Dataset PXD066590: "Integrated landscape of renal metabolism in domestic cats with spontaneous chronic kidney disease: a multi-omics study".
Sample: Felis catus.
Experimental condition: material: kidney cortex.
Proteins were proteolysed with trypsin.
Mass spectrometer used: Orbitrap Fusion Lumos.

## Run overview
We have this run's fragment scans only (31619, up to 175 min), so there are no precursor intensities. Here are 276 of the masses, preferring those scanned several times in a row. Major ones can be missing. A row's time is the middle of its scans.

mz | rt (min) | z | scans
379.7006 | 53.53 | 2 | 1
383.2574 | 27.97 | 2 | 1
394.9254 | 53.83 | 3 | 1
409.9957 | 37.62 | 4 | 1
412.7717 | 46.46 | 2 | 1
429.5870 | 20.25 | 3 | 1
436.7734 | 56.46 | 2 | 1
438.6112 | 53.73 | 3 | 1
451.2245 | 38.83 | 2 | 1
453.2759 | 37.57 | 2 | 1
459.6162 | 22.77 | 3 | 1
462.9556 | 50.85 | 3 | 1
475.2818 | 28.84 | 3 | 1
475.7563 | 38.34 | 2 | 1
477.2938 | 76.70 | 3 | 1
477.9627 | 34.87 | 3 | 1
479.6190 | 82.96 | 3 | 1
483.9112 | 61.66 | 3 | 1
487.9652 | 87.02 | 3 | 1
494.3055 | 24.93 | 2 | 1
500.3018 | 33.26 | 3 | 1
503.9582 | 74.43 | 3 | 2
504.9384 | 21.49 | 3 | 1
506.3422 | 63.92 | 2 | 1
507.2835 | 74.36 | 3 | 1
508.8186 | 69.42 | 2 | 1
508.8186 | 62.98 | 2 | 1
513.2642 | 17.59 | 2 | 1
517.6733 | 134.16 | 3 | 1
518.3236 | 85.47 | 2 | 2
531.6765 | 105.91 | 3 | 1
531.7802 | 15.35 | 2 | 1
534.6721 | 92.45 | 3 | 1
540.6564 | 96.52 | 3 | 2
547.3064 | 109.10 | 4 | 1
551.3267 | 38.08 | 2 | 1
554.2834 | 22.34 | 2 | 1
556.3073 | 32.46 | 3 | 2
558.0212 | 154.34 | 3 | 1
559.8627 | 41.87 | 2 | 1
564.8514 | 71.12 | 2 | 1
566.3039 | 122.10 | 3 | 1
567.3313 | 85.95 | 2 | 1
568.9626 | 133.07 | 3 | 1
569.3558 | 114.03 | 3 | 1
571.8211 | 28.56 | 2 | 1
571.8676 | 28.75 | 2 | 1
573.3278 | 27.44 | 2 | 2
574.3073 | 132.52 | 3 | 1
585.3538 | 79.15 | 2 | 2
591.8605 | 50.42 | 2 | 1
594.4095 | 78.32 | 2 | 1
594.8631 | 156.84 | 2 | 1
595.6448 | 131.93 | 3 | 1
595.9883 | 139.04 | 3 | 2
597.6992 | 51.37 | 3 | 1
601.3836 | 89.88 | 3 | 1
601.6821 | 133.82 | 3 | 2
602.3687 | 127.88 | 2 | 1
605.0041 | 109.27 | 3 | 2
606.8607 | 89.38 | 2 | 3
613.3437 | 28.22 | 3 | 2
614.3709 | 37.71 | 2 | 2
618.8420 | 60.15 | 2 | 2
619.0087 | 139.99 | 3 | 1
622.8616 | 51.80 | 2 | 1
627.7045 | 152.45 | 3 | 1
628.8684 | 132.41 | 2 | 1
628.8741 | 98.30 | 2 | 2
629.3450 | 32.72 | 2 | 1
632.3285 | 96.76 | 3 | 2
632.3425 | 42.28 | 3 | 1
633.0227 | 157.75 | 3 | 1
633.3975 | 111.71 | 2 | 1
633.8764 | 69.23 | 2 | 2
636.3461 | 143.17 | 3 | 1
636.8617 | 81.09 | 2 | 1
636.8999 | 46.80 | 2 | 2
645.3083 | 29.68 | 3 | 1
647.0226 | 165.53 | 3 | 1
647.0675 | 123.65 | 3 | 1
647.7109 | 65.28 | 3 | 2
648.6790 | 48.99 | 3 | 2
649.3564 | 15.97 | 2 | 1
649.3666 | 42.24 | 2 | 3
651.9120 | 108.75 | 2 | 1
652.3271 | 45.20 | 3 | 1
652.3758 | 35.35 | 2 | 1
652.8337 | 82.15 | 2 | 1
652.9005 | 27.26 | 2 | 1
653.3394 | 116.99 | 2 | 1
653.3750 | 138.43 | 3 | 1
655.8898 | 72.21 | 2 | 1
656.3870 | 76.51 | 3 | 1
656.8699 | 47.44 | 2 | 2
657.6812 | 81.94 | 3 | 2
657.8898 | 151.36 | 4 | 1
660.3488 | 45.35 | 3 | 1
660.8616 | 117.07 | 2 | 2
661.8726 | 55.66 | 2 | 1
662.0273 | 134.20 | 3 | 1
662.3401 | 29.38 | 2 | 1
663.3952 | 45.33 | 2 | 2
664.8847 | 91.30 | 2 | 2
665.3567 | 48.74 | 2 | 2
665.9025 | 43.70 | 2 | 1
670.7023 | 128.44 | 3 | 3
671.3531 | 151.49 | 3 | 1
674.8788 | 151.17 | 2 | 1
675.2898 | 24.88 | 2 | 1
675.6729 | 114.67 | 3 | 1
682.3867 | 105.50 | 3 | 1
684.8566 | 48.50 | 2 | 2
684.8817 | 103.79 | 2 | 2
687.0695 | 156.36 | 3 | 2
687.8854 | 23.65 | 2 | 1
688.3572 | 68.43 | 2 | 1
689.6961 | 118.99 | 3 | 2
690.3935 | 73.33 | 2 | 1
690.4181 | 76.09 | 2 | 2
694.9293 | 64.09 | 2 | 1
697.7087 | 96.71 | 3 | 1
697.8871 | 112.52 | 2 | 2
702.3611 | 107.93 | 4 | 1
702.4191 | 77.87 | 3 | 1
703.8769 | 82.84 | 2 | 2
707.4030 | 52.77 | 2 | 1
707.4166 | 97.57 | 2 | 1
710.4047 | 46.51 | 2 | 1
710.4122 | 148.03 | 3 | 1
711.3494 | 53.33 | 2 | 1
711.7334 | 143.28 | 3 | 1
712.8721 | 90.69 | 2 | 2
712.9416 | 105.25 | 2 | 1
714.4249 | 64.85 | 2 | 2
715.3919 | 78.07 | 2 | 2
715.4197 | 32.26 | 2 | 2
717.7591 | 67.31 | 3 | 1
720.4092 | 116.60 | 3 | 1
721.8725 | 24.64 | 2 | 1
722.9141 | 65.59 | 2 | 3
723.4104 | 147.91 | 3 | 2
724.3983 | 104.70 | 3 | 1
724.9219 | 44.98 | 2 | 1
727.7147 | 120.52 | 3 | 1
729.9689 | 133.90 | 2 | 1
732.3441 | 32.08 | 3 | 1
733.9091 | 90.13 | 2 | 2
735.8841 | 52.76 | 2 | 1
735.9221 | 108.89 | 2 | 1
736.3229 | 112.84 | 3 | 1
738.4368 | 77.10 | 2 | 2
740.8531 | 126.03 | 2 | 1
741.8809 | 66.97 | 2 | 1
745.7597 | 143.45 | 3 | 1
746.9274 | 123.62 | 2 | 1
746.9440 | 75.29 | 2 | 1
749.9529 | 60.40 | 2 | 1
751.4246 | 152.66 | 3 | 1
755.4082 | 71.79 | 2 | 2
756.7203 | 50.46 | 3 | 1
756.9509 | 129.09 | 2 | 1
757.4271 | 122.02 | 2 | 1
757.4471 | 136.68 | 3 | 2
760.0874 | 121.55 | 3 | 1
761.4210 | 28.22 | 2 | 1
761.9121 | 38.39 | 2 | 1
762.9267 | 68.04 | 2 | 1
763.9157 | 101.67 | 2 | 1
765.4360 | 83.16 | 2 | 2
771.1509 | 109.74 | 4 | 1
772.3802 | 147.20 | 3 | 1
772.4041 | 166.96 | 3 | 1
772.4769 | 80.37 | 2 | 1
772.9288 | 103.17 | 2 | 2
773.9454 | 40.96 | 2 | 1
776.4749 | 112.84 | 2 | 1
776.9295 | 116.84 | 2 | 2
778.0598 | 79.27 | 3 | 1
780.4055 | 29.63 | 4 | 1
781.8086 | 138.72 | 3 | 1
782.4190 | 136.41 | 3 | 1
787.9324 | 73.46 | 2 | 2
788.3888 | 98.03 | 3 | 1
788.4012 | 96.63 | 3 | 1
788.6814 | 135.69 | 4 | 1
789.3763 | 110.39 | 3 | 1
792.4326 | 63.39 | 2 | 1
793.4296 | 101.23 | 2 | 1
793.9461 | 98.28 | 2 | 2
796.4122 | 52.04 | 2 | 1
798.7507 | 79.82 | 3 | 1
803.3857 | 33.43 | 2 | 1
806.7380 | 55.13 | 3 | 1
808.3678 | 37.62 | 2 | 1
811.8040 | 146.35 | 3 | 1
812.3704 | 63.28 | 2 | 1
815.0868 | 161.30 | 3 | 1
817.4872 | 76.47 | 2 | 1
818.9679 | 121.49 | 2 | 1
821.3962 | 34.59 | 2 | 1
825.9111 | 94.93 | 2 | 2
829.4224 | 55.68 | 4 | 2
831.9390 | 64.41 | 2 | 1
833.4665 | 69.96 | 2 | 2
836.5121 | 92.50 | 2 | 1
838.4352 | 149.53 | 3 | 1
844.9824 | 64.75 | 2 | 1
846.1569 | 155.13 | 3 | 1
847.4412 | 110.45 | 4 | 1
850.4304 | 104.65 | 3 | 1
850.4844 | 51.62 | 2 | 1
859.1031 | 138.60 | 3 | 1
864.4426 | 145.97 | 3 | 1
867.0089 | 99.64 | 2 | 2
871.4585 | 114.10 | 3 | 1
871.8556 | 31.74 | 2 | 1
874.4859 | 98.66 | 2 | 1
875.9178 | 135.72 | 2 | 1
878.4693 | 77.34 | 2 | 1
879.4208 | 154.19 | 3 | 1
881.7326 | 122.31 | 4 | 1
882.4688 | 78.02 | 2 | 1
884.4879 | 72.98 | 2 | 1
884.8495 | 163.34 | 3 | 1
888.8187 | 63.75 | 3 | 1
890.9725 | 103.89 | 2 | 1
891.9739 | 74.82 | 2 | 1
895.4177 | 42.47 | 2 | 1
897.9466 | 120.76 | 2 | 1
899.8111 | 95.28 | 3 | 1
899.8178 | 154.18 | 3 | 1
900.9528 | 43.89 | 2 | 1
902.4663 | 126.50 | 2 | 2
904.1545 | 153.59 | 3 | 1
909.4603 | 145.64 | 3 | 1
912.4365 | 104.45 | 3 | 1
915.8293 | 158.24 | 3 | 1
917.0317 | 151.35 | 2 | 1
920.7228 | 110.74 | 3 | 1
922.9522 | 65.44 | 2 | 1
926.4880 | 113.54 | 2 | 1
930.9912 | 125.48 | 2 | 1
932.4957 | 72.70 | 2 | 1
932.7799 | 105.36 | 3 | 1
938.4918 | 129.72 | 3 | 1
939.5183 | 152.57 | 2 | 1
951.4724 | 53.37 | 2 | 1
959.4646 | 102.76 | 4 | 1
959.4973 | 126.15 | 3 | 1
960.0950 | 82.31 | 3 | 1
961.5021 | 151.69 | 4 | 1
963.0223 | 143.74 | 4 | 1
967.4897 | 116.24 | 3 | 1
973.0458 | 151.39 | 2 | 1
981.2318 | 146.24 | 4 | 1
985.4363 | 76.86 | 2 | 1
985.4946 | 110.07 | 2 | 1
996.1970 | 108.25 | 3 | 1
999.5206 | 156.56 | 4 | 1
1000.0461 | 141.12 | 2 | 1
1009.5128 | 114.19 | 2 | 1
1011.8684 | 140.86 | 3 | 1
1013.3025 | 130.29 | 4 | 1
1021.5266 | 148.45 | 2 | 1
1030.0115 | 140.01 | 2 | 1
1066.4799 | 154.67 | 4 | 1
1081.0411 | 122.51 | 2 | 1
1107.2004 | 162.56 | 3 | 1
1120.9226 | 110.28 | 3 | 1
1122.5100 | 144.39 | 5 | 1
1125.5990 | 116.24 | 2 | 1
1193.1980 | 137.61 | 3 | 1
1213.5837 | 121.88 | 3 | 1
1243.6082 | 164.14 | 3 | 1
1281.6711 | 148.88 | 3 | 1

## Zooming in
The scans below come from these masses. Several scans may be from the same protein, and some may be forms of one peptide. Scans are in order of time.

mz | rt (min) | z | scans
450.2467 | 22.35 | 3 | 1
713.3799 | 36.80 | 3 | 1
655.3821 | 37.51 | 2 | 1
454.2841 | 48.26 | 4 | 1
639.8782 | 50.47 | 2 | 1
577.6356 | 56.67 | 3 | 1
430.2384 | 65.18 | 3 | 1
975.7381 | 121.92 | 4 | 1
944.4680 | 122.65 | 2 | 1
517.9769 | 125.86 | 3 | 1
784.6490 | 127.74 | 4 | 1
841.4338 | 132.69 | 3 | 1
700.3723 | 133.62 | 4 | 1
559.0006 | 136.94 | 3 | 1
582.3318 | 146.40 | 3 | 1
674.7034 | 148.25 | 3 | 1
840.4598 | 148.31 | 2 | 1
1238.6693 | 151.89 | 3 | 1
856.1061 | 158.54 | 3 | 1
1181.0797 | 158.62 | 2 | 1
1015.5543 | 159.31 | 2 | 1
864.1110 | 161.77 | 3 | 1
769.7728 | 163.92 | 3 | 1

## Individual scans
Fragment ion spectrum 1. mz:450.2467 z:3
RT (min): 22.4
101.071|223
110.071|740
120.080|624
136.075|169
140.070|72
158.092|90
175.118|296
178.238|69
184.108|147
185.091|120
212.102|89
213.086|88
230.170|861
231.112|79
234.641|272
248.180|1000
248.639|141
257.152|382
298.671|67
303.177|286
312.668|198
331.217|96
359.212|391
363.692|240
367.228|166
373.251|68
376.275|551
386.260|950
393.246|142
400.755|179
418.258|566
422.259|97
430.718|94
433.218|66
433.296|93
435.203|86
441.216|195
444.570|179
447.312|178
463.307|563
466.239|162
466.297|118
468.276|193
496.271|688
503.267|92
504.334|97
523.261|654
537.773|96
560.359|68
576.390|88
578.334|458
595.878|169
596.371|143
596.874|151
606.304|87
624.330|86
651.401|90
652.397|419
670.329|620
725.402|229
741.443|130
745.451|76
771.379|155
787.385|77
Ions assigned: 376.275 y1 +K[TMT6plex], 463.307 y2 +S, 578.334 y3 +D, 725.402 y4 +F, 359.212 b1 +[TMT6plex]-E, 496.271 b2 +H, 248.639 b2^2, 624.330 b3 +Q, 312.668 b3^2, 435.203 b5-NH3^2, 331.217 a1, 468.276 a2, 444.570 precursor-NH3^3, 101.071 immonium Q, 110.071 immonium H, 120.080 immonium F, 230.170 intact tag
Candidates, best first: {"[TMT6plex]-EHQFDSK[TMT6plex]": 0.99}
Protein: Ankyrin 3 (ANK3, A0ABI7YPN3)

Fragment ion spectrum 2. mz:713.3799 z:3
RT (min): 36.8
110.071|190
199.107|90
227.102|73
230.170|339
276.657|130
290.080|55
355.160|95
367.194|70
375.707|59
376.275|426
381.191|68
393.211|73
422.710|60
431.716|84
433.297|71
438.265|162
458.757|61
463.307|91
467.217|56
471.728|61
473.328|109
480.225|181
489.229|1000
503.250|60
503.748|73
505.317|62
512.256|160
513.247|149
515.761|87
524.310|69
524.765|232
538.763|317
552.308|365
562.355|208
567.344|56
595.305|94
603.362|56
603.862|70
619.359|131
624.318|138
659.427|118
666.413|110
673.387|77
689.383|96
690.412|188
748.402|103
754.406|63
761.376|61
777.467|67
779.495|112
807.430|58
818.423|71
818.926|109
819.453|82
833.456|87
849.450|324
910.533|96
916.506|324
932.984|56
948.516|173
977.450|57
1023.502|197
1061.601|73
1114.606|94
Ions assigned: 376.275 y1 +K[TMT6plex], 433.297 y2 +G, 833.456 y6, 567.344 b3 +[TMT6plex]-SHL, 666.413 b4 +V, 779.495 b5 +I, 910.533 b6 +M, 110.071 immonium H, 230.170 intact tag
Candidates, best first: {"[TMT6plex]-SHLVIMHEEGEVDGK[TMT6plex]": 0.80, "another sequence or form": 0.20}
Protein: Vinculin (A0ABI7ZZK2), if the peptide is right

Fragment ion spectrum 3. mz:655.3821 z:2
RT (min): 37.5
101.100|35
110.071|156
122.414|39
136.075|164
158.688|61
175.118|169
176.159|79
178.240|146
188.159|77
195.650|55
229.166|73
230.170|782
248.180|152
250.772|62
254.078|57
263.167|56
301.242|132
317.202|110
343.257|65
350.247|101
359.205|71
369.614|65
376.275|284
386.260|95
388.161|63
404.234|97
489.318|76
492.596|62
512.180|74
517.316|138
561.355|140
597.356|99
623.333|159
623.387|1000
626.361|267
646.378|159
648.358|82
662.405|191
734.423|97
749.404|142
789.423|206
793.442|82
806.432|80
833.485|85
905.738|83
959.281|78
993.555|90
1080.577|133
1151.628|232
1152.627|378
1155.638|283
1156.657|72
Ions assigned: 376.275 y1 +K[TMT6plex], 561.355 y4 +GGA, 662.405 y5 +T, 793.442 y6 +M, 993.555 y8 +SL, 317.202 b1 +[TMT6plex]-S, 404.234 b2 +S, 517.316 b3 +L, 648.358 b4 +M, 749.404 b5 +T, 806.432 b6 +G, 489.318 a3, 646.378 precursor-H2O^2, 230.170 intact tag
Candidates, best first: {"[TMT6plex]-SSLMTGGAK[TMT6plex]": 0.99}
Protein: t-SNARE coiled-coil homology domain-containing protein (STX8, A0ABI7XGM5)

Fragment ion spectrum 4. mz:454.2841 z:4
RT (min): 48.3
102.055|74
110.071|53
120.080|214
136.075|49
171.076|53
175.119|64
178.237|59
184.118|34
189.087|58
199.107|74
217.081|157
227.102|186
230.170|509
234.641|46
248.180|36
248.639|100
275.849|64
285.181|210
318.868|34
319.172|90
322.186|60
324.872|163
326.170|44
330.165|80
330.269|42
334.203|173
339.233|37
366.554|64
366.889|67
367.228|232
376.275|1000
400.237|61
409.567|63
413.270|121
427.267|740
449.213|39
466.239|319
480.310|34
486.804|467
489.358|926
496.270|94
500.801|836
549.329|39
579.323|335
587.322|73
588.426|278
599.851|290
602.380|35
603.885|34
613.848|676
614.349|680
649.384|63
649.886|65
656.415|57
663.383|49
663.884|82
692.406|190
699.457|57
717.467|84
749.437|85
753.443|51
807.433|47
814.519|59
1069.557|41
Ions assigned: 376.275 y1 +K[TMT6plex], 489.358 y2 +L, 588.426 y3 +V, 717.467 y4 +E, 814.519 y5 +P, 367.228 b1 +[TMT6plex]-H, 184.118 b1^2, 496.270 b2 +E, 248.639 b2^2, 427.267 b3^2 +K[TMT6plex], 285.181 b3^3, 500.801 b4^2 +F, 334.203 b4^3, 549.329 b5^2 +P, 366.554 b5^3, 613.848 b6^2 +E, 409.567 b6^3, 663.383 b7^2 +V, 699.457 y4-H2O, 339.233 a1, 199.107 int PE-CO, 227.102 int PE, 326.170 int PEV, 602.380 int K[TMT6plex]FP, 102.055 immonium E, 110.071 immonium H, 120.080 immonium F, 230.170 intact tag, 366.889 b5^3 isotope, 614.349 b6^2 isotope
Candidates, best first: {"[TMT6plex]-HEK[TMT6plex]FPEVLK[TMT6plex]": 0.99}
Protein: Creatine kinase B-type (CKB, A0ABI7XBY7)

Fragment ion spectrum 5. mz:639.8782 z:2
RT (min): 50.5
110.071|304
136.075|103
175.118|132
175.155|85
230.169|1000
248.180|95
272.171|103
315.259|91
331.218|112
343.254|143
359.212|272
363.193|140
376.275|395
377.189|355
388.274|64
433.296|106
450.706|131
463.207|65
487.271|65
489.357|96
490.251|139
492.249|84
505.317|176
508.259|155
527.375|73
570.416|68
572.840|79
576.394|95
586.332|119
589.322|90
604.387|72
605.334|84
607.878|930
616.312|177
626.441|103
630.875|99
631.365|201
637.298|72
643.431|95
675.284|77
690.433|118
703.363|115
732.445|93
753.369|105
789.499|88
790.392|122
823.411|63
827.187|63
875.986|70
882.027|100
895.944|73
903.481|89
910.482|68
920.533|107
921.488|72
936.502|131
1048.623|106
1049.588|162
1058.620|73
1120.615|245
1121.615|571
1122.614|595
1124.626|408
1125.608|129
Ions assigned: 376.275 y1 +K[TMT6plex], 489.357 y2 +L, 576.394 y3 +S, 690.433 y4 +N, 789.499 y5 +V, 920.533 y6 +M, 359.212 b1 +[TMT6plex]-E, 490.251 b2 +M, 589.322 b3 +V, 703.363 b4 +N, 790.392 b5 +S, 903.481 b6 +L, 331.218 a1, 630.875 precursor-H2O^2, 631.365 precursor-NH3^2, 230.169 intact tag
Candidates, best first: {"[TMT6plex]-EMVNSLK[TMT6plex]": 0.99}
Protein: Fibrinogen C-terminal domain-containing protein (FGL2, A0ABI7ZCD3)

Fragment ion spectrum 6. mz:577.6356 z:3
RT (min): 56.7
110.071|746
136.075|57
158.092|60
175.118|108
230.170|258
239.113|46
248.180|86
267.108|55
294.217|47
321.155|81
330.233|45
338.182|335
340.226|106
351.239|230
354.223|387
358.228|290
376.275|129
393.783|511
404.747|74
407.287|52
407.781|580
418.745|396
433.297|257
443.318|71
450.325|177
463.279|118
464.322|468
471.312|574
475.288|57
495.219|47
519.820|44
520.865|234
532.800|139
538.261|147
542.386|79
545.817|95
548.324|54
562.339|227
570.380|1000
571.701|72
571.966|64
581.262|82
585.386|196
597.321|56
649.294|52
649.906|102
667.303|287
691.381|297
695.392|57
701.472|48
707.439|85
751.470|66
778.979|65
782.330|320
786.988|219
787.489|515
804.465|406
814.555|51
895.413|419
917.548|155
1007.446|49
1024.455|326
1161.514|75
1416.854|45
Ions assigned: 175.118 y1 +R, 338.182 y2 +Y, 538.261 y4 +AE, 667.303 y5 +E, 782.330 y6 +D, 895.413 y7 +L, 1024.455 y8 +E, 1161.514 y9 +H, 581.262 y9^2, 358.228 b1 +[TMT6plex]-Q, 471.312 b2 +L, 570.380 b3 +V, 707.439 b4 +H, 354.223 b4^2, 418.745 b5^2 +E, 475.288 b6^2 +L, 532.800 b7^2 +D, 597.321 b8^2 +E, 158.092 y1-NH3, 321.155 y2-NH3, 649.294 y5-H2O, 330.233 a1, 443.318 a2, 542.386 a3, 239.113 int HE-CO, 267.108 int HE, 495.219 int HELD, 110.071 immonium H, 136.075 immonium Y, 230.170 intact tag
Candidates, best first: {"[TMT6plex]-QLVHELDEAEYR": 0.99}
Protein: Proteasome activator complex subunit 1 (PSME1, A0ABI7ZZE2)
Further peaks fit a co-eluting peptide: [TMT6plex]-K[TMT6plex]NIILEEGK[TMT6plex], 3+, precursor 577.70. Ions: 376.275 y1, 433.297 y2, 562.339 y3, 691.381 y4, 701.472 b2, 804.465 y5, 814.555 b3, 917.548 y6

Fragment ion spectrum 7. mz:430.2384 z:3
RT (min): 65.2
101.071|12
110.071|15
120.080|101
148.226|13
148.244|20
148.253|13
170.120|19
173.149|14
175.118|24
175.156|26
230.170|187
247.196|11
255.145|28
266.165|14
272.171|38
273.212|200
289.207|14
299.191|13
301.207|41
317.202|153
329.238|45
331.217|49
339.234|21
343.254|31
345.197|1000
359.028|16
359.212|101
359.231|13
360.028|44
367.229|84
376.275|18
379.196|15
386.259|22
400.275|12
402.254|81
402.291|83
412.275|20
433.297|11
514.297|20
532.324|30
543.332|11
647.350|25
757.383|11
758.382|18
Ions assigned: 175.118 y1 +R, 272.171 y2 +P, 532.324 y4 +FI, 647.350 y5 +D, 367.229 b1 +[TMT6plex]-H, 514.297 b2 +F, 757.383 b4 +QD, 379.196 b4^2, 255.145 y2-NH3, 758.382 y6-NH3, 339.234 a1, 101.071 immonium Q, 110.071 immonium H, 120.080 immonium F, 230.170 intact tag
Candidates, best first: {"[TMT6plex]-HFQDFIPR": 0.99}
Protein: Transmembrane protein 135 (ANO1, A0ABI7Y8D8)

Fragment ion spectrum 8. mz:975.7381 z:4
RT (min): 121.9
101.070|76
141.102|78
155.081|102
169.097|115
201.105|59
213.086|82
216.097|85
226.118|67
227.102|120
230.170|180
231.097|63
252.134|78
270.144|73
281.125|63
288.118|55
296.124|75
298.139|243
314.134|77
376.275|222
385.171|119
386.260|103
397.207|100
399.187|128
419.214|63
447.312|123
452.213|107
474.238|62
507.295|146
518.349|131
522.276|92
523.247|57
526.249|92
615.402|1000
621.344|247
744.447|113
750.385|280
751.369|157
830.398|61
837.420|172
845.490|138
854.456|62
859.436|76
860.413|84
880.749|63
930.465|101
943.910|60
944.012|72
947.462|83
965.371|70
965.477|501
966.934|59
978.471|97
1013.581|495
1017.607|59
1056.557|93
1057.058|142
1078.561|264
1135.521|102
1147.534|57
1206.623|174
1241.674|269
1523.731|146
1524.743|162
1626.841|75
Ions assigned: 376.275 y1 +K[TMT6plex], 447.312 y2 +A, 518.349 y3 +A, 615.402 y4 +P, 744.447 y5 +E, 845.490 y6 +T, 1013.581 y8 +PA, 507.295 y8^2, 1241.674 y10 +PM, 522.276 b2 +[TMT6plex]-EY, 621.344 b3 +V, 750.385 b4 +E, 837.420 b5 +S, 965.477 b6 +Q, 1078.561 b7 +L, 1206.623 b8 +Q, 1523.731 b11 +STE, 947.462 b6-H2O, 141.102 int AP-CO, 155.081 int PG, 169.097 int AP, 213.086 int TE-H2O, 216.097 int SQ, 226.118 int PGA, 227.102 int EP, 231.097 int TE, 252.134 int PAT-H2O, 270.144 int PAT, 288.118 int SEA, 296.124 int EPS-H2O, 298.139 int APE, 314.134 int EPS, 385.171 int TEPG, 397.207 int PEAV, 399.187 int PATE, 452.213 int PGAPE, 523.247 int PGAPEA, 526.249 int PEAVE, 101.070 immonium Q, 230.170 intact tag, 1524.743 b11 isotope
Candidates, best first: {"[TMT6plex]-EYVESQLQSTEPGAPEAVEPSEAPMPATEPAAK[TMT6plex] with an M+1 precursor": 0.99}
Protein: protein disulfide-isomerase (TXNDC5, A0ABI7XHH0)

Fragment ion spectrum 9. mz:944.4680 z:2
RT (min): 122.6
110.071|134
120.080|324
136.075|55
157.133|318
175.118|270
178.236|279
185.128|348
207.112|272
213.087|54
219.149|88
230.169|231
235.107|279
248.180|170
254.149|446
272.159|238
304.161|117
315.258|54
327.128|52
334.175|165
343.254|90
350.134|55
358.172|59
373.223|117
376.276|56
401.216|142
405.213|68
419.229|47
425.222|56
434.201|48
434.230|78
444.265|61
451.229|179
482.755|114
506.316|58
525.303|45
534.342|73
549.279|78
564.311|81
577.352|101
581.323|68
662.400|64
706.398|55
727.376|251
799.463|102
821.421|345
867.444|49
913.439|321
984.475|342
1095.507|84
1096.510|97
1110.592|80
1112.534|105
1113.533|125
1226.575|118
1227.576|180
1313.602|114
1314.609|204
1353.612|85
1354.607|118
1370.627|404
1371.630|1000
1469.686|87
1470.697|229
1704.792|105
Ions assigned: no assignments
Candidates, best first: unidentified

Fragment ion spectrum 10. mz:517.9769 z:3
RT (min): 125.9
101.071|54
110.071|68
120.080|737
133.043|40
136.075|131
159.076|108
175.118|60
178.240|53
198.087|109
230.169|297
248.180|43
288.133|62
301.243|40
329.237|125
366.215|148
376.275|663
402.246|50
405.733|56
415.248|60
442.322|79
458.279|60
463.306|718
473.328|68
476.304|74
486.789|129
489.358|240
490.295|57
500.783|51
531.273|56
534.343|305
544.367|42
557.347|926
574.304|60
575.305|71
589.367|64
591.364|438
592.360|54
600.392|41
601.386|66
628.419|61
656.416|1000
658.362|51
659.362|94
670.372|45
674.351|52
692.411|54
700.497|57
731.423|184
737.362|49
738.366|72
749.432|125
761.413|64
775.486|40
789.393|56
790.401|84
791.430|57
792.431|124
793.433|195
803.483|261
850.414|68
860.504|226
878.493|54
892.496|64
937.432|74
Ions assigned: 376.275 y1 +K[TMT6plex], 463.306 y2 +S, 534.343 y3 +A, 591.364 y4 +G, 692.411 y5 +T, 749.432 y6 +G, 329.237 b1 +[TMT6plex]-V, 442.322 b2 +L, 557.347 b3 +D, 656.416 b4 +V, 803.483 b5 +F, 860.504 b6 +G, 731.423 y6-H2O, 366.215 y6-H2O^2, 878.493 y7-H2O, 301.243 a1, 628.419 a4, 775.486 a5, 159.076 int GT, 120.080 immonium F, 230.169 intact tag
Candidates, best first: {"[TMT6plex]-VLDVFGTGASK[TMT6plex]": 0.99}
Protein: Transmembrane protein 135 (ANO1, A0ABI7Y8D8)

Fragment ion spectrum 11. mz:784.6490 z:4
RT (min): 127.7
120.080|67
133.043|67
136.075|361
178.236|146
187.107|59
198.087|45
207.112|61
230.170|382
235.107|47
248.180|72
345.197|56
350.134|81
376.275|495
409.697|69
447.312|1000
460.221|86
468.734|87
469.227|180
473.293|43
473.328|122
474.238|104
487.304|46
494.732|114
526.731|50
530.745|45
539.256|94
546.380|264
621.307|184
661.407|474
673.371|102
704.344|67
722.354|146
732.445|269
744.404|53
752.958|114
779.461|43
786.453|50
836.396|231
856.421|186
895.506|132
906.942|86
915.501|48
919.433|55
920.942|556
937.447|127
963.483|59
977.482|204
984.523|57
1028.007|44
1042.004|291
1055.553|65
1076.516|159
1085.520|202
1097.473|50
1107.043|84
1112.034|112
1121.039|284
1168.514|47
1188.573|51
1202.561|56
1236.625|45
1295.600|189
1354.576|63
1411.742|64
Ions assigned: 376.275 y1 +K[TMT6plex], 447.312 y2 +A, 546.380 y3 +V, 661.407 y4 +D, 732.445 y5 +A, 895.506 y6 +Y, 345.197 b1 +[TMT6plex]-D, 474.238 b2 +E, 621.307 b3 +F, 722.354 b4 +T, 836.396 b5 +N, 937.447 b6 +T, 1097.473 b7 +C[Carbamidomethyl], 1168.514 b8 +A, 1354.576 b10 +AD, 856.421 b11^2 +K[TMT6plex], 920.942 b12^2 +E, 977.482 b13^2 +I, 1042.004 b14^2 +E, 1085.520 b15^2 +S, 1121.039 b16^2 +A, 1202.561 b17^2 +Y, 1295.600 b19^2 +AD, 704.344 b4-H2O, 919.433 b6-H2O, 1076.516 b15-H2O^2, 1112.034 b16-H2O^2, 207.112 int AY-CO, 235.107 int AY, 350.134 int YAD, 473.293 int DK[TMT6plex], 487.304 int K[TMT6plex]E, 673.371 int ADK[TMT6plex]E, 120.080 immonium F, 133.043 immonium C(cam), 136.075 immonium Y, 230.170 intact tag
Candidates, best first: {"[TMT6plex]-DEFTNTC[Carbamidomethyl]AADK[TMT6plex]EIESAYADVAK[TMT6plex]": 0.99}
Protein: Chloride intracellular channel protein (CLIC5, A0ABI7Z8C3)

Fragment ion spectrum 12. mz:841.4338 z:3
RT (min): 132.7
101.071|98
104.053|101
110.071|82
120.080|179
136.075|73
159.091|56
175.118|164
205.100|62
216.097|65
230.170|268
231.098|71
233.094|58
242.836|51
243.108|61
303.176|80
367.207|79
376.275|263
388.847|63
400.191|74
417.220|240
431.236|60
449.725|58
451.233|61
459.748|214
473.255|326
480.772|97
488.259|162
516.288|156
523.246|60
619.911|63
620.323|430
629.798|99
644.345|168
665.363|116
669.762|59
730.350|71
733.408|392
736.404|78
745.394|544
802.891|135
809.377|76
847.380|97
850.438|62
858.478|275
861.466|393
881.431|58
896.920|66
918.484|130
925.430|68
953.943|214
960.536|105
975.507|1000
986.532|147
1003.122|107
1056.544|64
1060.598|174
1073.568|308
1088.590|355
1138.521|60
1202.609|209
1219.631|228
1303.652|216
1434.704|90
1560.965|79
Ions assigned: 175.118 y1 +R, 303.176 y2 +Q, 417.220 y3 +N, 516.288 y4 +V, 644.345 y5 +Q, 745.394 y6 +T, 858.478 y7 +I, 986.532 y8 +Q, 1073.568 y9 +S, 1202.609 y10 +E, 1303.652 y11 +T, 1434.704 y12 +M, 473.255 b3 +[TMT6plex]-AGD, 620.323 b4 +F, 733.408 b5 +L, 861.466 b6 +Q, 918.484 b7 +G, 975.507 b8 +G, 1088.590 b9 +I, 1219.631 b10 +M, 400.191 y3-NH3, 1056.544 y9-NH3, 1060.598 a9, 205.100 int MT-CO, 216.097 int SQ, 231.098 int TE, 233.094 int MT, 243.108 int NQ, 101.071 immonium Q, 104.053 immonium M, 120.080 immonium F, 230.170 intact tag
Candidates, best first: {"[TMT6plex]-AGDFLQGGIMTESQITQVNQR": 0.99}
Protein: Acyl-coenzyme A oxidase (ACOX1, A0ABI8AGI4)

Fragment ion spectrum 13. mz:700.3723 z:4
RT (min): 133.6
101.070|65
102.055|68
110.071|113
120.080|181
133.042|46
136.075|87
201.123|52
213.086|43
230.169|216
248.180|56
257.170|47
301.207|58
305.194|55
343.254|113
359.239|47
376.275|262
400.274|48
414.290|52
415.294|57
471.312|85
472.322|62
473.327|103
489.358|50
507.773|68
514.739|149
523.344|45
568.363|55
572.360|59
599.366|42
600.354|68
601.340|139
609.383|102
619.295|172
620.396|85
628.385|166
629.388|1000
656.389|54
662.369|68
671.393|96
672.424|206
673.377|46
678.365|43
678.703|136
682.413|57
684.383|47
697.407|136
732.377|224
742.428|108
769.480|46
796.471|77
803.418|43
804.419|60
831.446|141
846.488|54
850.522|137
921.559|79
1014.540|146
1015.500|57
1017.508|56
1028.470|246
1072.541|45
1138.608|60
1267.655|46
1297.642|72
Ions assigned: 1028.470 y8, 514.739 y8^2, 1297.642 y11 +GVI, 343.254 b1 +[TMT6plex]-I, 471.312 b2 +Q, 600.354 b3 +E, 671.393 b4 +A, 742.428 b5 +A, 1014.540 b8 +SQG, 572.360 a3, 101.070 immonium Q, 102.055 immonium E, 110.071 immonium H, 120.080 immonium F, 133.042 immonium C(cam), 136.075 immonium Y, 230.169 intact tag
Candidates, best first: {"[TMT6plex]-IQEAASQGLQFVGVIPQYHC[Carbamidomethyl]PAR": 0.90}
Protein: Raftlin, lipid raft linker 1 (RFTN1, A0ABI7YLI6)
Further peaks fit a co-eluting peptide: [TMT6plex]-MEEIVEGC[Carbamidomethyl]AGALHILAR, 3+, precursor 700.04. Ions: 359.239 y3, 472.322 y4, 609.383 y5, 619.295 b3, 732.377 b4, 831.446 b5, 850.522 y8, 921.559 y9, 1017.508 b7, 1138.608 y11, 1267.655 y12

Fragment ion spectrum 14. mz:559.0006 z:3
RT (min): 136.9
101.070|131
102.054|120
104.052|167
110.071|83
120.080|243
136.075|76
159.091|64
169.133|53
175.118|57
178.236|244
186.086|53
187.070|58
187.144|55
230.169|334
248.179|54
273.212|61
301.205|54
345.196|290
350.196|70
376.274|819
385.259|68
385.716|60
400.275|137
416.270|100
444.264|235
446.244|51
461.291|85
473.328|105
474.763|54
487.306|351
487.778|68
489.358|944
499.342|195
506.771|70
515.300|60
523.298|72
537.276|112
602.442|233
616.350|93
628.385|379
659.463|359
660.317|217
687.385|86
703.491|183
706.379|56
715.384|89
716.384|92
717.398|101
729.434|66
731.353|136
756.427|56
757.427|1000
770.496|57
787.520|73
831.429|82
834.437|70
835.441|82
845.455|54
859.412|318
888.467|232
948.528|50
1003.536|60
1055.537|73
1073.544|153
Ions assigned: 376.274 y1 +K[TMT6plex], 489.358 y2 +L, 602.442 y3 +L, 659.463 y4 +G, 787.520 y5 +Q, 301.205 b1 +[TMT6plex]-A, 400.275 b2 +V, 499.342 b3 +V, 628.385 b4 +E, 757.427 b5 +E, 888.467 b6 +M, 1073.544 b8 +QG, 770.496 y5-NH3, 515.300 y7-H2O^2, 1055.537 b8-H2O, 273.212 a1, 729.434 a5, 186.086 int QG, 101.070 immonium Q, 102.054 immonium E, 104.052 immonium M, 230.169 intact tag
Candidates, best first: {"[TMT6plex]-AVVEEMQGLLK[TMT6plex]": 0.99}
Protein: Transducin beta like 2 (TBL2, A0ABI8A5C6)

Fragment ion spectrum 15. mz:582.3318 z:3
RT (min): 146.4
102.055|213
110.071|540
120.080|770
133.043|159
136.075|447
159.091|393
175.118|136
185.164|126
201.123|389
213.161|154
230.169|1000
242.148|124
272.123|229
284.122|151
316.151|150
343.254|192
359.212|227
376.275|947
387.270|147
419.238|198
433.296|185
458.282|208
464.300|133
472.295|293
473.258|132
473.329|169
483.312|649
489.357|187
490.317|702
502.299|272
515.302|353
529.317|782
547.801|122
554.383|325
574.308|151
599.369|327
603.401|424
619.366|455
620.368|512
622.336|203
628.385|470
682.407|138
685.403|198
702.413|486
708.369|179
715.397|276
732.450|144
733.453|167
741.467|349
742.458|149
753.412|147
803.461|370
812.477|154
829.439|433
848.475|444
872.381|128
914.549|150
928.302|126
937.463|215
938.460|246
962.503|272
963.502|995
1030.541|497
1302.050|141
Ions assigned: 175.118 y1 +R, 387.270 y3 +LV, 502.299 y4 +D, 702.413 y6 +SI, 803.461 y7 +T, 359.212 b1 +[TMT6plex]-E, 458.282 b2 +V, 529.317 b3 +A, 715.397 b4 +W, 829.439 b5 +N, 102.055 immonium E, 159.091 immonium W, 230.169 intact tag
Candidates, best first: {"[TMT6plex]-EVAWNLTSIDLVR": 0.99}
Protein: Acyl-coenzyme A oxidase (ACOX1, A0ABI8AGI4)

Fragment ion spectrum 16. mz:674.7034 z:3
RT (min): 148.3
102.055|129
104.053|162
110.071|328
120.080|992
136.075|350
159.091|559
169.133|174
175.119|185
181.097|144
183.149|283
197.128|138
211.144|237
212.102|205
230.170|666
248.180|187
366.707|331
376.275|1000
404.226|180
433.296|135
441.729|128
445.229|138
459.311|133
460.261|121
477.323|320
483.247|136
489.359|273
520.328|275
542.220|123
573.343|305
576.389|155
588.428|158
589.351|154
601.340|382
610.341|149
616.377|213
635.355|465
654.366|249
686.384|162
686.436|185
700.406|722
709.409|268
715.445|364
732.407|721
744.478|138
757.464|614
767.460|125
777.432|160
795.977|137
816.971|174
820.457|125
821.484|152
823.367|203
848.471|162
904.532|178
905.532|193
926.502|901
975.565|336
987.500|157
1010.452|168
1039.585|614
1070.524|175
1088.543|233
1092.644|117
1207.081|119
Ions assigned: 376.275 y1 +K[TMT6plex], 520.328 y3 +GS, 635.355 y4 +N[Deamidated], 732.407 y5 +P, 366.707 y5^2, 460.261 b2 +[TMT6plex]-ET, 573.343 b3 +I, 757.464 b5 +IA, 904.532 b6 +F, 975.565 b7 +A, 102.055 immonium E, 120.080 immonium F, 159.091 immonium W, 230.170 intact tag, 905.532 b6 isotope
Candidates, best first: {"[TMT6plex]-ETIIAFAWEPN[Deamidated]GSK[TMT6plex]": 0.99}
Protein: Eukaryotic translation initiation factor 3 subunit B (EIF3B, A0ABI7W587)

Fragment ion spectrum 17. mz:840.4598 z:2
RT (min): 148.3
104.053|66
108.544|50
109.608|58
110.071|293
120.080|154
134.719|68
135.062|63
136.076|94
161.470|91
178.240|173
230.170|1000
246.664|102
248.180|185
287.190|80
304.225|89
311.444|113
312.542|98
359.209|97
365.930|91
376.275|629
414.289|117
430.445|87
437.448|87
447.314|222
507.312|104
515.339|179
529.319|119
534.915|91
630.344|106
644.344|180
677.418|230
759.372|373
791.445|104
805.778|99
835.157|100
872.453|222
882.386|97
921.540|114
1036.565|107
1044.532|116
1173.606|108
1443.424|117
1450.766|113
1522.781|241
Ions assigned: 376.275 y1 +K[TMT6plex], 507.312 y2 +M, 677.418 y4 +GL, 921.540 y6 +LM, 1036.565 y7 +D, 287.190 b1 +[TMT6plex]-G, 529.319 b3 +IE, 644.344 b4 +D, 759.372 b5 +D, 872.453 b6 +L, 1173.606 b9 +MGL, 791.445 y5-NH3, 104.053 immonium M, 230.170 intact tag
Candidates, best first: {"[TMT6plex]-GIEDDLMGLMK[TMT6plex]": 0.99}
Protein: Serine/threonine-protein phosphatase CPPED1 (CPPED1, A0ABI7WIN5)

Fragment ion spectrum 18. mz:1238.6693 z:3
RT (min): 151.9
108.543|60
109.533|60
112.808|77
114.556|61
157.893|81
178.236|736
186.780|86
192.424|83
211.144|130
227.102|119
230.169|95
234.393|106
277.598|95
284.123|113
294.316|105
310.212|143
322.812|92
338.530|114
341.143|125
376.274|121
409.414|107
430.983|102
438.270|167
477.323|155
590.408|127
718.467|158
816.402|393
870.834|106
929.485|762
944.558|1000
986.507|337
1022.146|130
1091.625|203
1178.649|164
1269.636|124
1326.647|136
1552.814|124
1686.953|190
Ions assigned: 376.274 y1 +K[TMT6plex], 477.323 y2 +T, 590.408 y3 +L, 718.467 y5 +GA, 944.558 y7 +PE, 1091.625 y8 +F, 1178.649 y9 +S, 1686.953 y14, 816.402 b5, 929.485 b6 +I, 986.507 b7 +G, 1269.636 b10 +PEG, 1326.647 b11 +G, 1552.814 b13 +IL, 211.144 int PL, 227.102 int PE, 284.123 int GPE, 310.212 int VPL, 341.143 int GPEG, 438.270 int PLVQ, 230.169 intact tag
Candidates, best first: {"[TMT6plex]-QESNQIGPEGGILSSTTVPLVQASFPEGALTK[TMT6plex]": 0.90}
Protein: Ankyrin 3 (ANK3, A0ABI7YPN3)

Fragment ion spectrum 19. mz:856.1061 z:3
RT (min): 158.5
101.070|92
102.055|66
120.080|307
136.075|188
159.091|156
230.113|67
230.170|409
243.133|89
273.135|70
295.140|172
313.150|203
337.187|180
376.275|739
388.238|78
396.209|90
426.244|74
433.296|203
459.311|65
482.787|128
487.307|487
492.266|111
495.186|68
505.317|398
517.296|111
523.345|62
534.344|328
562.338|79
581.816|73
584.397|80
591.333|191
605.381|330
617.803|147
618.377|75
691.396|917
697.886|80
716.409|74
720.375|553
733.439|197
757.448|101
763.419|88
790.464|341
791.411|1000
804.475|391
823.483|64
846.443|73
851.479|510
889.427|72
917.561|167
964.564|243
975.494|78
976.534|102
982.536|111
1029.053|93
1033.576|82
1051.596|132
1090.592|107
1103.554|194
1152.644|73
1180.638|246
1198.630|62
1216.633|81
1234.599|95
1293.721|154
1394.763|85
Ions assigned: 376.275 y1 +K[TMT6plex], 505.317 y2 +E, 691.396 y3 +W, 790.464 y4 +V, 976.534 y5 +W, 1090.592 y6 +N, 492.266 b2 +[TMT6plex]-DF, 591.333 b3 +V, 720.375 b4 +E, 791.411 b5 +A, 975.494 b7 +PS, 1103.554 b8 +Q, 1234.599 b9 +M, 487.307 y2-H2O, 763.419 a5, 243.133 int LE, 295.140 int PSQ-H2O, 313.150 int PSQ, 101.070 immonium Q, 102.055 immonium E, 120.080 immonium F, 159.091 immonium W, 230.170 intact tag
Candidates, best first: {"[TMT6plex]-DFVEAPSQMLENWVWEK[TMT6plex]": 0.99}
Protein: Thimet oligopeptidase (THOP1, A0ABI7YAK7)

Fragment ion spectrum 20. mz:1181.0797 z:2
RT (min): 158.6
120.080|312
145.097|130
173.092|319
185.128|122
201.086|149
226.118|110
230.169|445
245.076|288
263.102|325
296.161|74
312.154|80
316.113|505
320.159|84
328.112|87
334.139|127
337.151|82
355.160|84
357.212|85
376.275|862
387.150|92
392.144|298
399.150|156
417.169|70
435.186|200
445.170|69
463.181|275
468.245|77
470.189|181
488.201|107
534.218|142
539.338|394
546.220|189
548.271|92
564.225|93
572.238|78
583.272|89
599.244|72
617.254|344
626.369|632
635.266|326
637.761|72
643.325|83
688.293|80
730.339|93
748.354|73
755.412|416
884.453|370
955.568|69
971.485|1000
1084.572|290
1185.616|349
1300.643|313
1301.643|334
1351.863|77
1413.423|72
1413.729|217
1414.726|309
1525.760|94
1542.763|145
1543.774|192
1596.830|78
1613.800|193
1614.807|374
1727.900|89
Ions assigned: 376.275 y1 +K[TMT6plex], 539.338 y2 +Y, 626.369 y3 +S, 755.412 y4 +E, 884.453 y5 +E, 971.485 y6 +S, 1084.572 y7 +L, 1185.616 y8 +T, 1300.643 y9 +D, 1413.729 y10 +L, 1542.763 y11 +E, 1613.800 y12 +A, 173.092 b2 +TA, 320.159 b3 +F, 435.186 b4 +D, 564.225 b5 +E, 635.266 b6 +A, 748.354 b7 +I, 546.220 b5-H2O, 617.254 b6-H2O, 730.339 b7-H2O, 145.097 a2, 185.128 int AI, 201.086 int EA, 245.076 int DE, 263.102 int FD, 316.113 int DEA, 334.139 int AFD, 392.144 int FDE, 463.181 int AFDE, 120.080 immonium F, 230.169 intact tag, 1301.643 y9 isotope, 1414.726 y10 isotope, 1543.774 y11 isotope, 1614.807 y12 isotope
Candidates, best first: {"TAFDEAIAELDTLSEESYK[TMT6plex]": 0.99}
Protein: 14-3-3 domain-containing protein (YWHAZ, A0ABI7YZZ8)

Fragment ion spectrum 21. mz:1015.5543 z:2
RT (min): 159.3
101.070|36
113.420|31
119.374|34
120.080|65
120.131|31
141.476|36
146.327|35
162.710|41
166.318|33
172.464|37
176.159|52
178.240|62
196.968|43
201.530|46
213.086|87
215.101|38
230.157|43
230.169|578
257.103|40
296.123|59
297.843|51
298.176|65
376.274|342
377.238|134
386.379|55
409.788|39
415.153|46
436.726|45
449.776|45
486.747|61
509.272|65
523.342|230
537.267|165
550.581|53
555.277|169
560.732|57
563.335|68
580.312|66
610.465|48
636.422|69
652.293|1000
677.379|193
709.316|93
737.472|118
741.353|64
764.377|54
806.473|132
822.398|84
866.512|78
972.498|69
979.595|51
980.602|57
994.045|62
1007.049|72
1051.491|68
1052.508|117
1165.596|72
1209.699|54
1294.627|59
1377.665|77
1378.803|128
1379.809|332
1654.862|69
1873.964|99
Ions assigned: 376.274 y1 +K[TMT6plex], 523.342 y2 +F, 636.422 y3 +L, 737.472 y4 +T, 866.512 y5 +E, 979.595 y6 +I, 1378.803 y10, 377.238 b1 +[TMT6plex]-F, 537.267 b2 +C[Carbamidomethyl], 652.293 b3 +N[Deamidated], 709.316 b4 +G, 822.398 b5 +L, 1051.491 b7 +TQ, 1377.665 b10-NH3, 509.272 a2, 1007.049 precursor-NH3^2, 101.070 immonium Q, 120.080 immonium F, 230.169 intact tag, 980.602 y6 isotope
Candidates, best first: {"[TMT6plex]-FC[Carbamidomethyl]N[Deamidated]GLTQIETLFK[TMT6plex]": 0.99}
Protein: Creatine kinase B-type (CKB, A0ABI7XBY7)

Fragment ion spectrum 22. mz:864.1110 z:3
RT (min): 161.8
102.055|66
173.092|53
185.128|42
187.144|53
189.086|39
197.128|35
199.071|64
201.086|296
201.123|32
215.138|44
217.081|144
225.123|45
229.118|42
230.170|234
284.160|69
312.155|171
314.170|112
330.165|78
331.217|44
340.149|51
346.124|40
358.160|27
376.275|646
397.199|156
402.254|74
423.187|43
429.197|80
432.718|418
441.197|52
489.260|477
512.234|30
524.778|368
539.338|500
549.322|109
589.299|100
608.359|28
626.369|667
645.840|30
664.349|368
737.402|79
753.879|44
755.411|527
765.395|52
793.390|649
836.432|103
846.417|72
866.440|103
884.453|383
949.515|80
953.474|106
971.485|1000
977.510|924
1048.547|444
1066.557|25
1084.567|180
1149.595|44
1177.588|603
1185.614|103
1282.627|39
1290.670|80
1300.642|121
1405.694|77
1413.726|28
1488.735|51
Against scan 20, the neutral mass is about 229.17 Da heavier. Shared peaks include that scan's y3, y4, y5, y6, y7, y8, y9 and y10. Moved by the same mass: scan 20's b2 to 402.254, b3 to 549.322, b4 to 664.349, b5 to 793.390, b7 to 977.510.
Ions assigned: 376.275 y1 +K[TMT6plex], 539.338 y2 +Y, 626.369 y3 +S, 755.411 y4 +E, 884.453 y5 +E, 971.485 y6 +S, 1084.567 y7 +L, 1185.614 y8 +T, 1300.642 y9 +D, 1413.726 y10 +L, 331.217 b1 +[TMT6plex]-T, 402.254 b2 +A, 549.322 b3 +F, 664.349 b4 +D, 793.390 b5 +E, 977.510 b7 +AI, 1048.547 b8 +A, 1177.588 b9 +E, 1290.670 b10 +L, 1405.694 b11 +D, 608.359 y3-H2O, 737.402 y4-H2O, 866.440 y5-H2O, 953.474 y6-H2O, 1066.557 y7-H2O, 1282.627 y9-H2O, 846.417 b6-H2O, 1488.735 b12-H2O, 765.395 a5, 949.515 a7, 1149.595 a9, 173.092 int EA-CO, 185.128 int AI, 187.144 int TL-CO, 189.086 int DT-CO, 197.128 int TL-H2O, 199.071 int DT-H2O, 201.086 int EA, 201.123 int LS, 215.138 int TL, 217.081 int DT, 229.118 int LD, 312.155 int LDT-H2O, 314.170 int EAI, 330.165 int LDT, 340.149 int ELD-H2O, 346.124 int SEE, 358.160 int ELD, 429.197 int DEAI, 102.055 immonium E, 230.170 intact tag
Candidates, best first: {"[TMT6plex]-TAFDEAIAELDTLSEESYK[TMT6plex]": 0.99}
Protein: 14-3-3 domain-containing protein (YWHAZ, A0ABI7YZZ8)

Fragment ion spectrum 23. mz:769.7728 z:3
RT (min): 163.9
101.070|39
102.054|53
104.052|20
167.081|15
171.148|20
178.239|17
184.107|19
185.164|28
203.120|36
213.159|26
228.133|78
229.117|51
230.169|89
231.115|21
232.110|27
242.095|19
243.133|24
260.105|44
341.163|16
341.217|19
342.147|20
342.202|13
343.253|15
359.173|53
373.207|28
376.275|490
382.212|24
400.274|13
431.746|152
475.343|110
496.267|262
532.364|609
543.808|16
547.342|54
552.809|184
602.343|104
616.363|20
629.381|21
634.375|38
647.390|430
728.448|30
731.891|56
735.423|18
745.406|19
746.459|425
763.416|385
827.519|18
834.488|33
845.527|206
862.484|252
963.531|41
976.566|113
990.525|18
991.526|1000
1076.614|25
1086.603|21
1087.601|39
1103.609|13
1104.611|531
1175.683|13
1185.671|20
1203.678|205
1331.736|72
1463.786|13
Ions assigned: 376.275 y1 +K[TMT6plex], 475.343 y2 +V, 532.364 y3 +G, 647.390 y4 +D, 746.459 y5 +V, 845.527 y6 +V, 976.566 y7 +M, 343.253 b1 +[TMT6plex]-L, 400.274 b2 +G, 547.342 b3 +F, 634.375 b4 +S, 763.416 b5 +E, 862.484 b6 +V, 991.526 b7 +E, 1104.611 b8 +L, 1203.678 b9 +V, 1331.736 b10 +Q, 629.381 y4-H2O, 728.448 y5-H2O, 827.519 y6-H2O, 1087.601 y8-NH3, 543.808 y8-H2O^2, 616.363 b4-H2O, 745.406 b5-H2O, 1086.603 b8-H2O, 1185.671 b9-H2O, 735.423 a5, 834.488 a6, 963.531 a7, 1076.614 a8, 1175.683 a9, 185.164 int LV-CO, 203.120 int MV-CO, 213.159 int LV, 228.133 int VQ, 229.117 int EV, 231.115 int MV, 232.110 int QM-CO, 243.133 int EL, 260.105 int QM, 341.217 int LVQ, 342.202 int VEL, 359.173 int VQM, 101.070 immonium Q, 102.054 immonium E, 104.052 immonium M, 230.169 intact tag
Candidates, best first: {"[TMT6plex]-LGFSEVELVQMVVDGVK[TMT6plex]": 0.99}
Protein: Creatine kinase B-type (CKB, A0ABI7XBY7)

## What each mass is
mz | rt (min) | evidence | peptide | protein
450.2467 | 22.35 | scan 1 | [TMT6plex]-EHQFDSK[TMT6plex] | ANK3
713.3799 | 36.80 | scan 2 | [TMT6plex]-SHLVIMHEEGEVDGK[TMT6plex] (uncertain) | Vinculin (A0ABI7ZZK2), if the peptide is right
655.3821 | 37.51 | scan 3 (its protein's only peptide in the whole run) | [TMT6plex]-SSLMTGGAK[TMT6plex] | STX8 (rests on one peptide)
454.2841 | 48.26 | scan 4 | [TMT6plex]-HEK[TMT6plex]FPEVLK[TMT6plex] | CKB
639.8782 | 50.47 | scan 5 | [TMT6plex]-EMVNSLK[TMT6plex] | FGL2
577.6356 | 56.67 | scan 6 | [TMT6plex]-QLVHELDEAEYR | PSME1
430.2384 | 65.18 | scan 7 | [TMT6plex]-HFQDFIPR | ANO1
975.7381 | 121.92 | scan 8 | [TMT6plex]-EYVESQLQSTEPGAPEAVEPSEAPMPATEPAAK[TMT6plex] with an M+1 precursor | TXNDC5
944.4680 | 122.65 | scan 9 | no label | -
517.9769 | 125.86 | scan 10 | [TMT6plex]-VLDVFGTGASK[TMT6plex] | ANO1
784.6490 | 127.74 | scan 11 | [TMT6plex]-DEFTNTC[Carbamidomethyl]AADK[TMT6plex]EIESAYADVAK[TMT6plex] | CLIC5
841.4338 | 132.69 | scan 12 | [TMT6plex]-AGDFLQGGIMTESQITQVNQR | ACOX1
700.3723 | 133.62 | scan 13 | [TMT6plex]-IQEAASQGLQFVGVIPQYHC[Carbamidomethyl]PAR | RFTN1
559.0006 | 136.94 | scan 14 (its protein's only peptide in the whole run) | [TMT6plex]-AVVEEMQGLLK[TMT6plex] | TBL2 (rests on one peptide)
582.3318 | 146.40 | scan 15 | [TMT6plex]-EVAWNLTSIDLVR | ACOX1
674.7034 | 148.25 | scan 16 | [TMT6plex]-ETIIAFAWEPN[Deamidated]GSK[TMT6plex] | EIF3B
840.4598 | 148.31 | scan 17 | [TMT6plex]-GIEDDLMGLMK[TMT6plex] | CPPED1
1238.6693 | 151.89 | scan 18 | [TMT6plex]-QESNQIGPEGGILSSTTVPLVQASFPEGALTK[TMT6plex] | ANK3
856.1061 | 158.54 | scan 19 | [TMT6plex]-DFVEAPSQMLENWVWEK[TMT6plex] | THOP1
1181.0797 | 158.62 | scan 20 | TAFDEAIAELDTLSEESYK[TMT6plex] | YWHAZ
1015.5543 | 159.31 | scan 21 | [TMT6plex]-FC[Carbamidomethyl]N[Deamidated]GLTQIETLFK[TMT6plex] | CKB
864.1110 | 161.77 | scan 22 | [TMT6plex]-TAFDEAIAELDTLSEESYK[TMT6plex] | YWHAZ
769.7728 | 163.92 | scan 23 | [TMT6plex]-LGFSEVELVQMVVDGVK[TMT6plex] | CKB

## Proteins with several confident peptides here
- Scans 1 and 18: 2 peptides of Ankyrin 3 (ANK3, A0ABI7YPN3). These scans cover residues 1100-1106 and 1152-1183 of its 4491 residues.
- Scans 4, 21 and 23: 3 peptides of Creatine kinase B-type (CKB, A0ABI7XBY7). These scans cover residues 336-348, 388-396 and 425-441 of its 464 residues.
- Scans 7 and 10: 2 peptides of Transmembrane protein 135 (ANO1, A0ABI7Y8D8). These scans cover residues 590-608 of its 625 residues.
- Scans 12 and 15: 2 peptides of Acyl-coenzyme A oxidase (ACOX1, A0ABI8AGI4). These scans cover residues 445-457 and 503-523 of its 593 residues.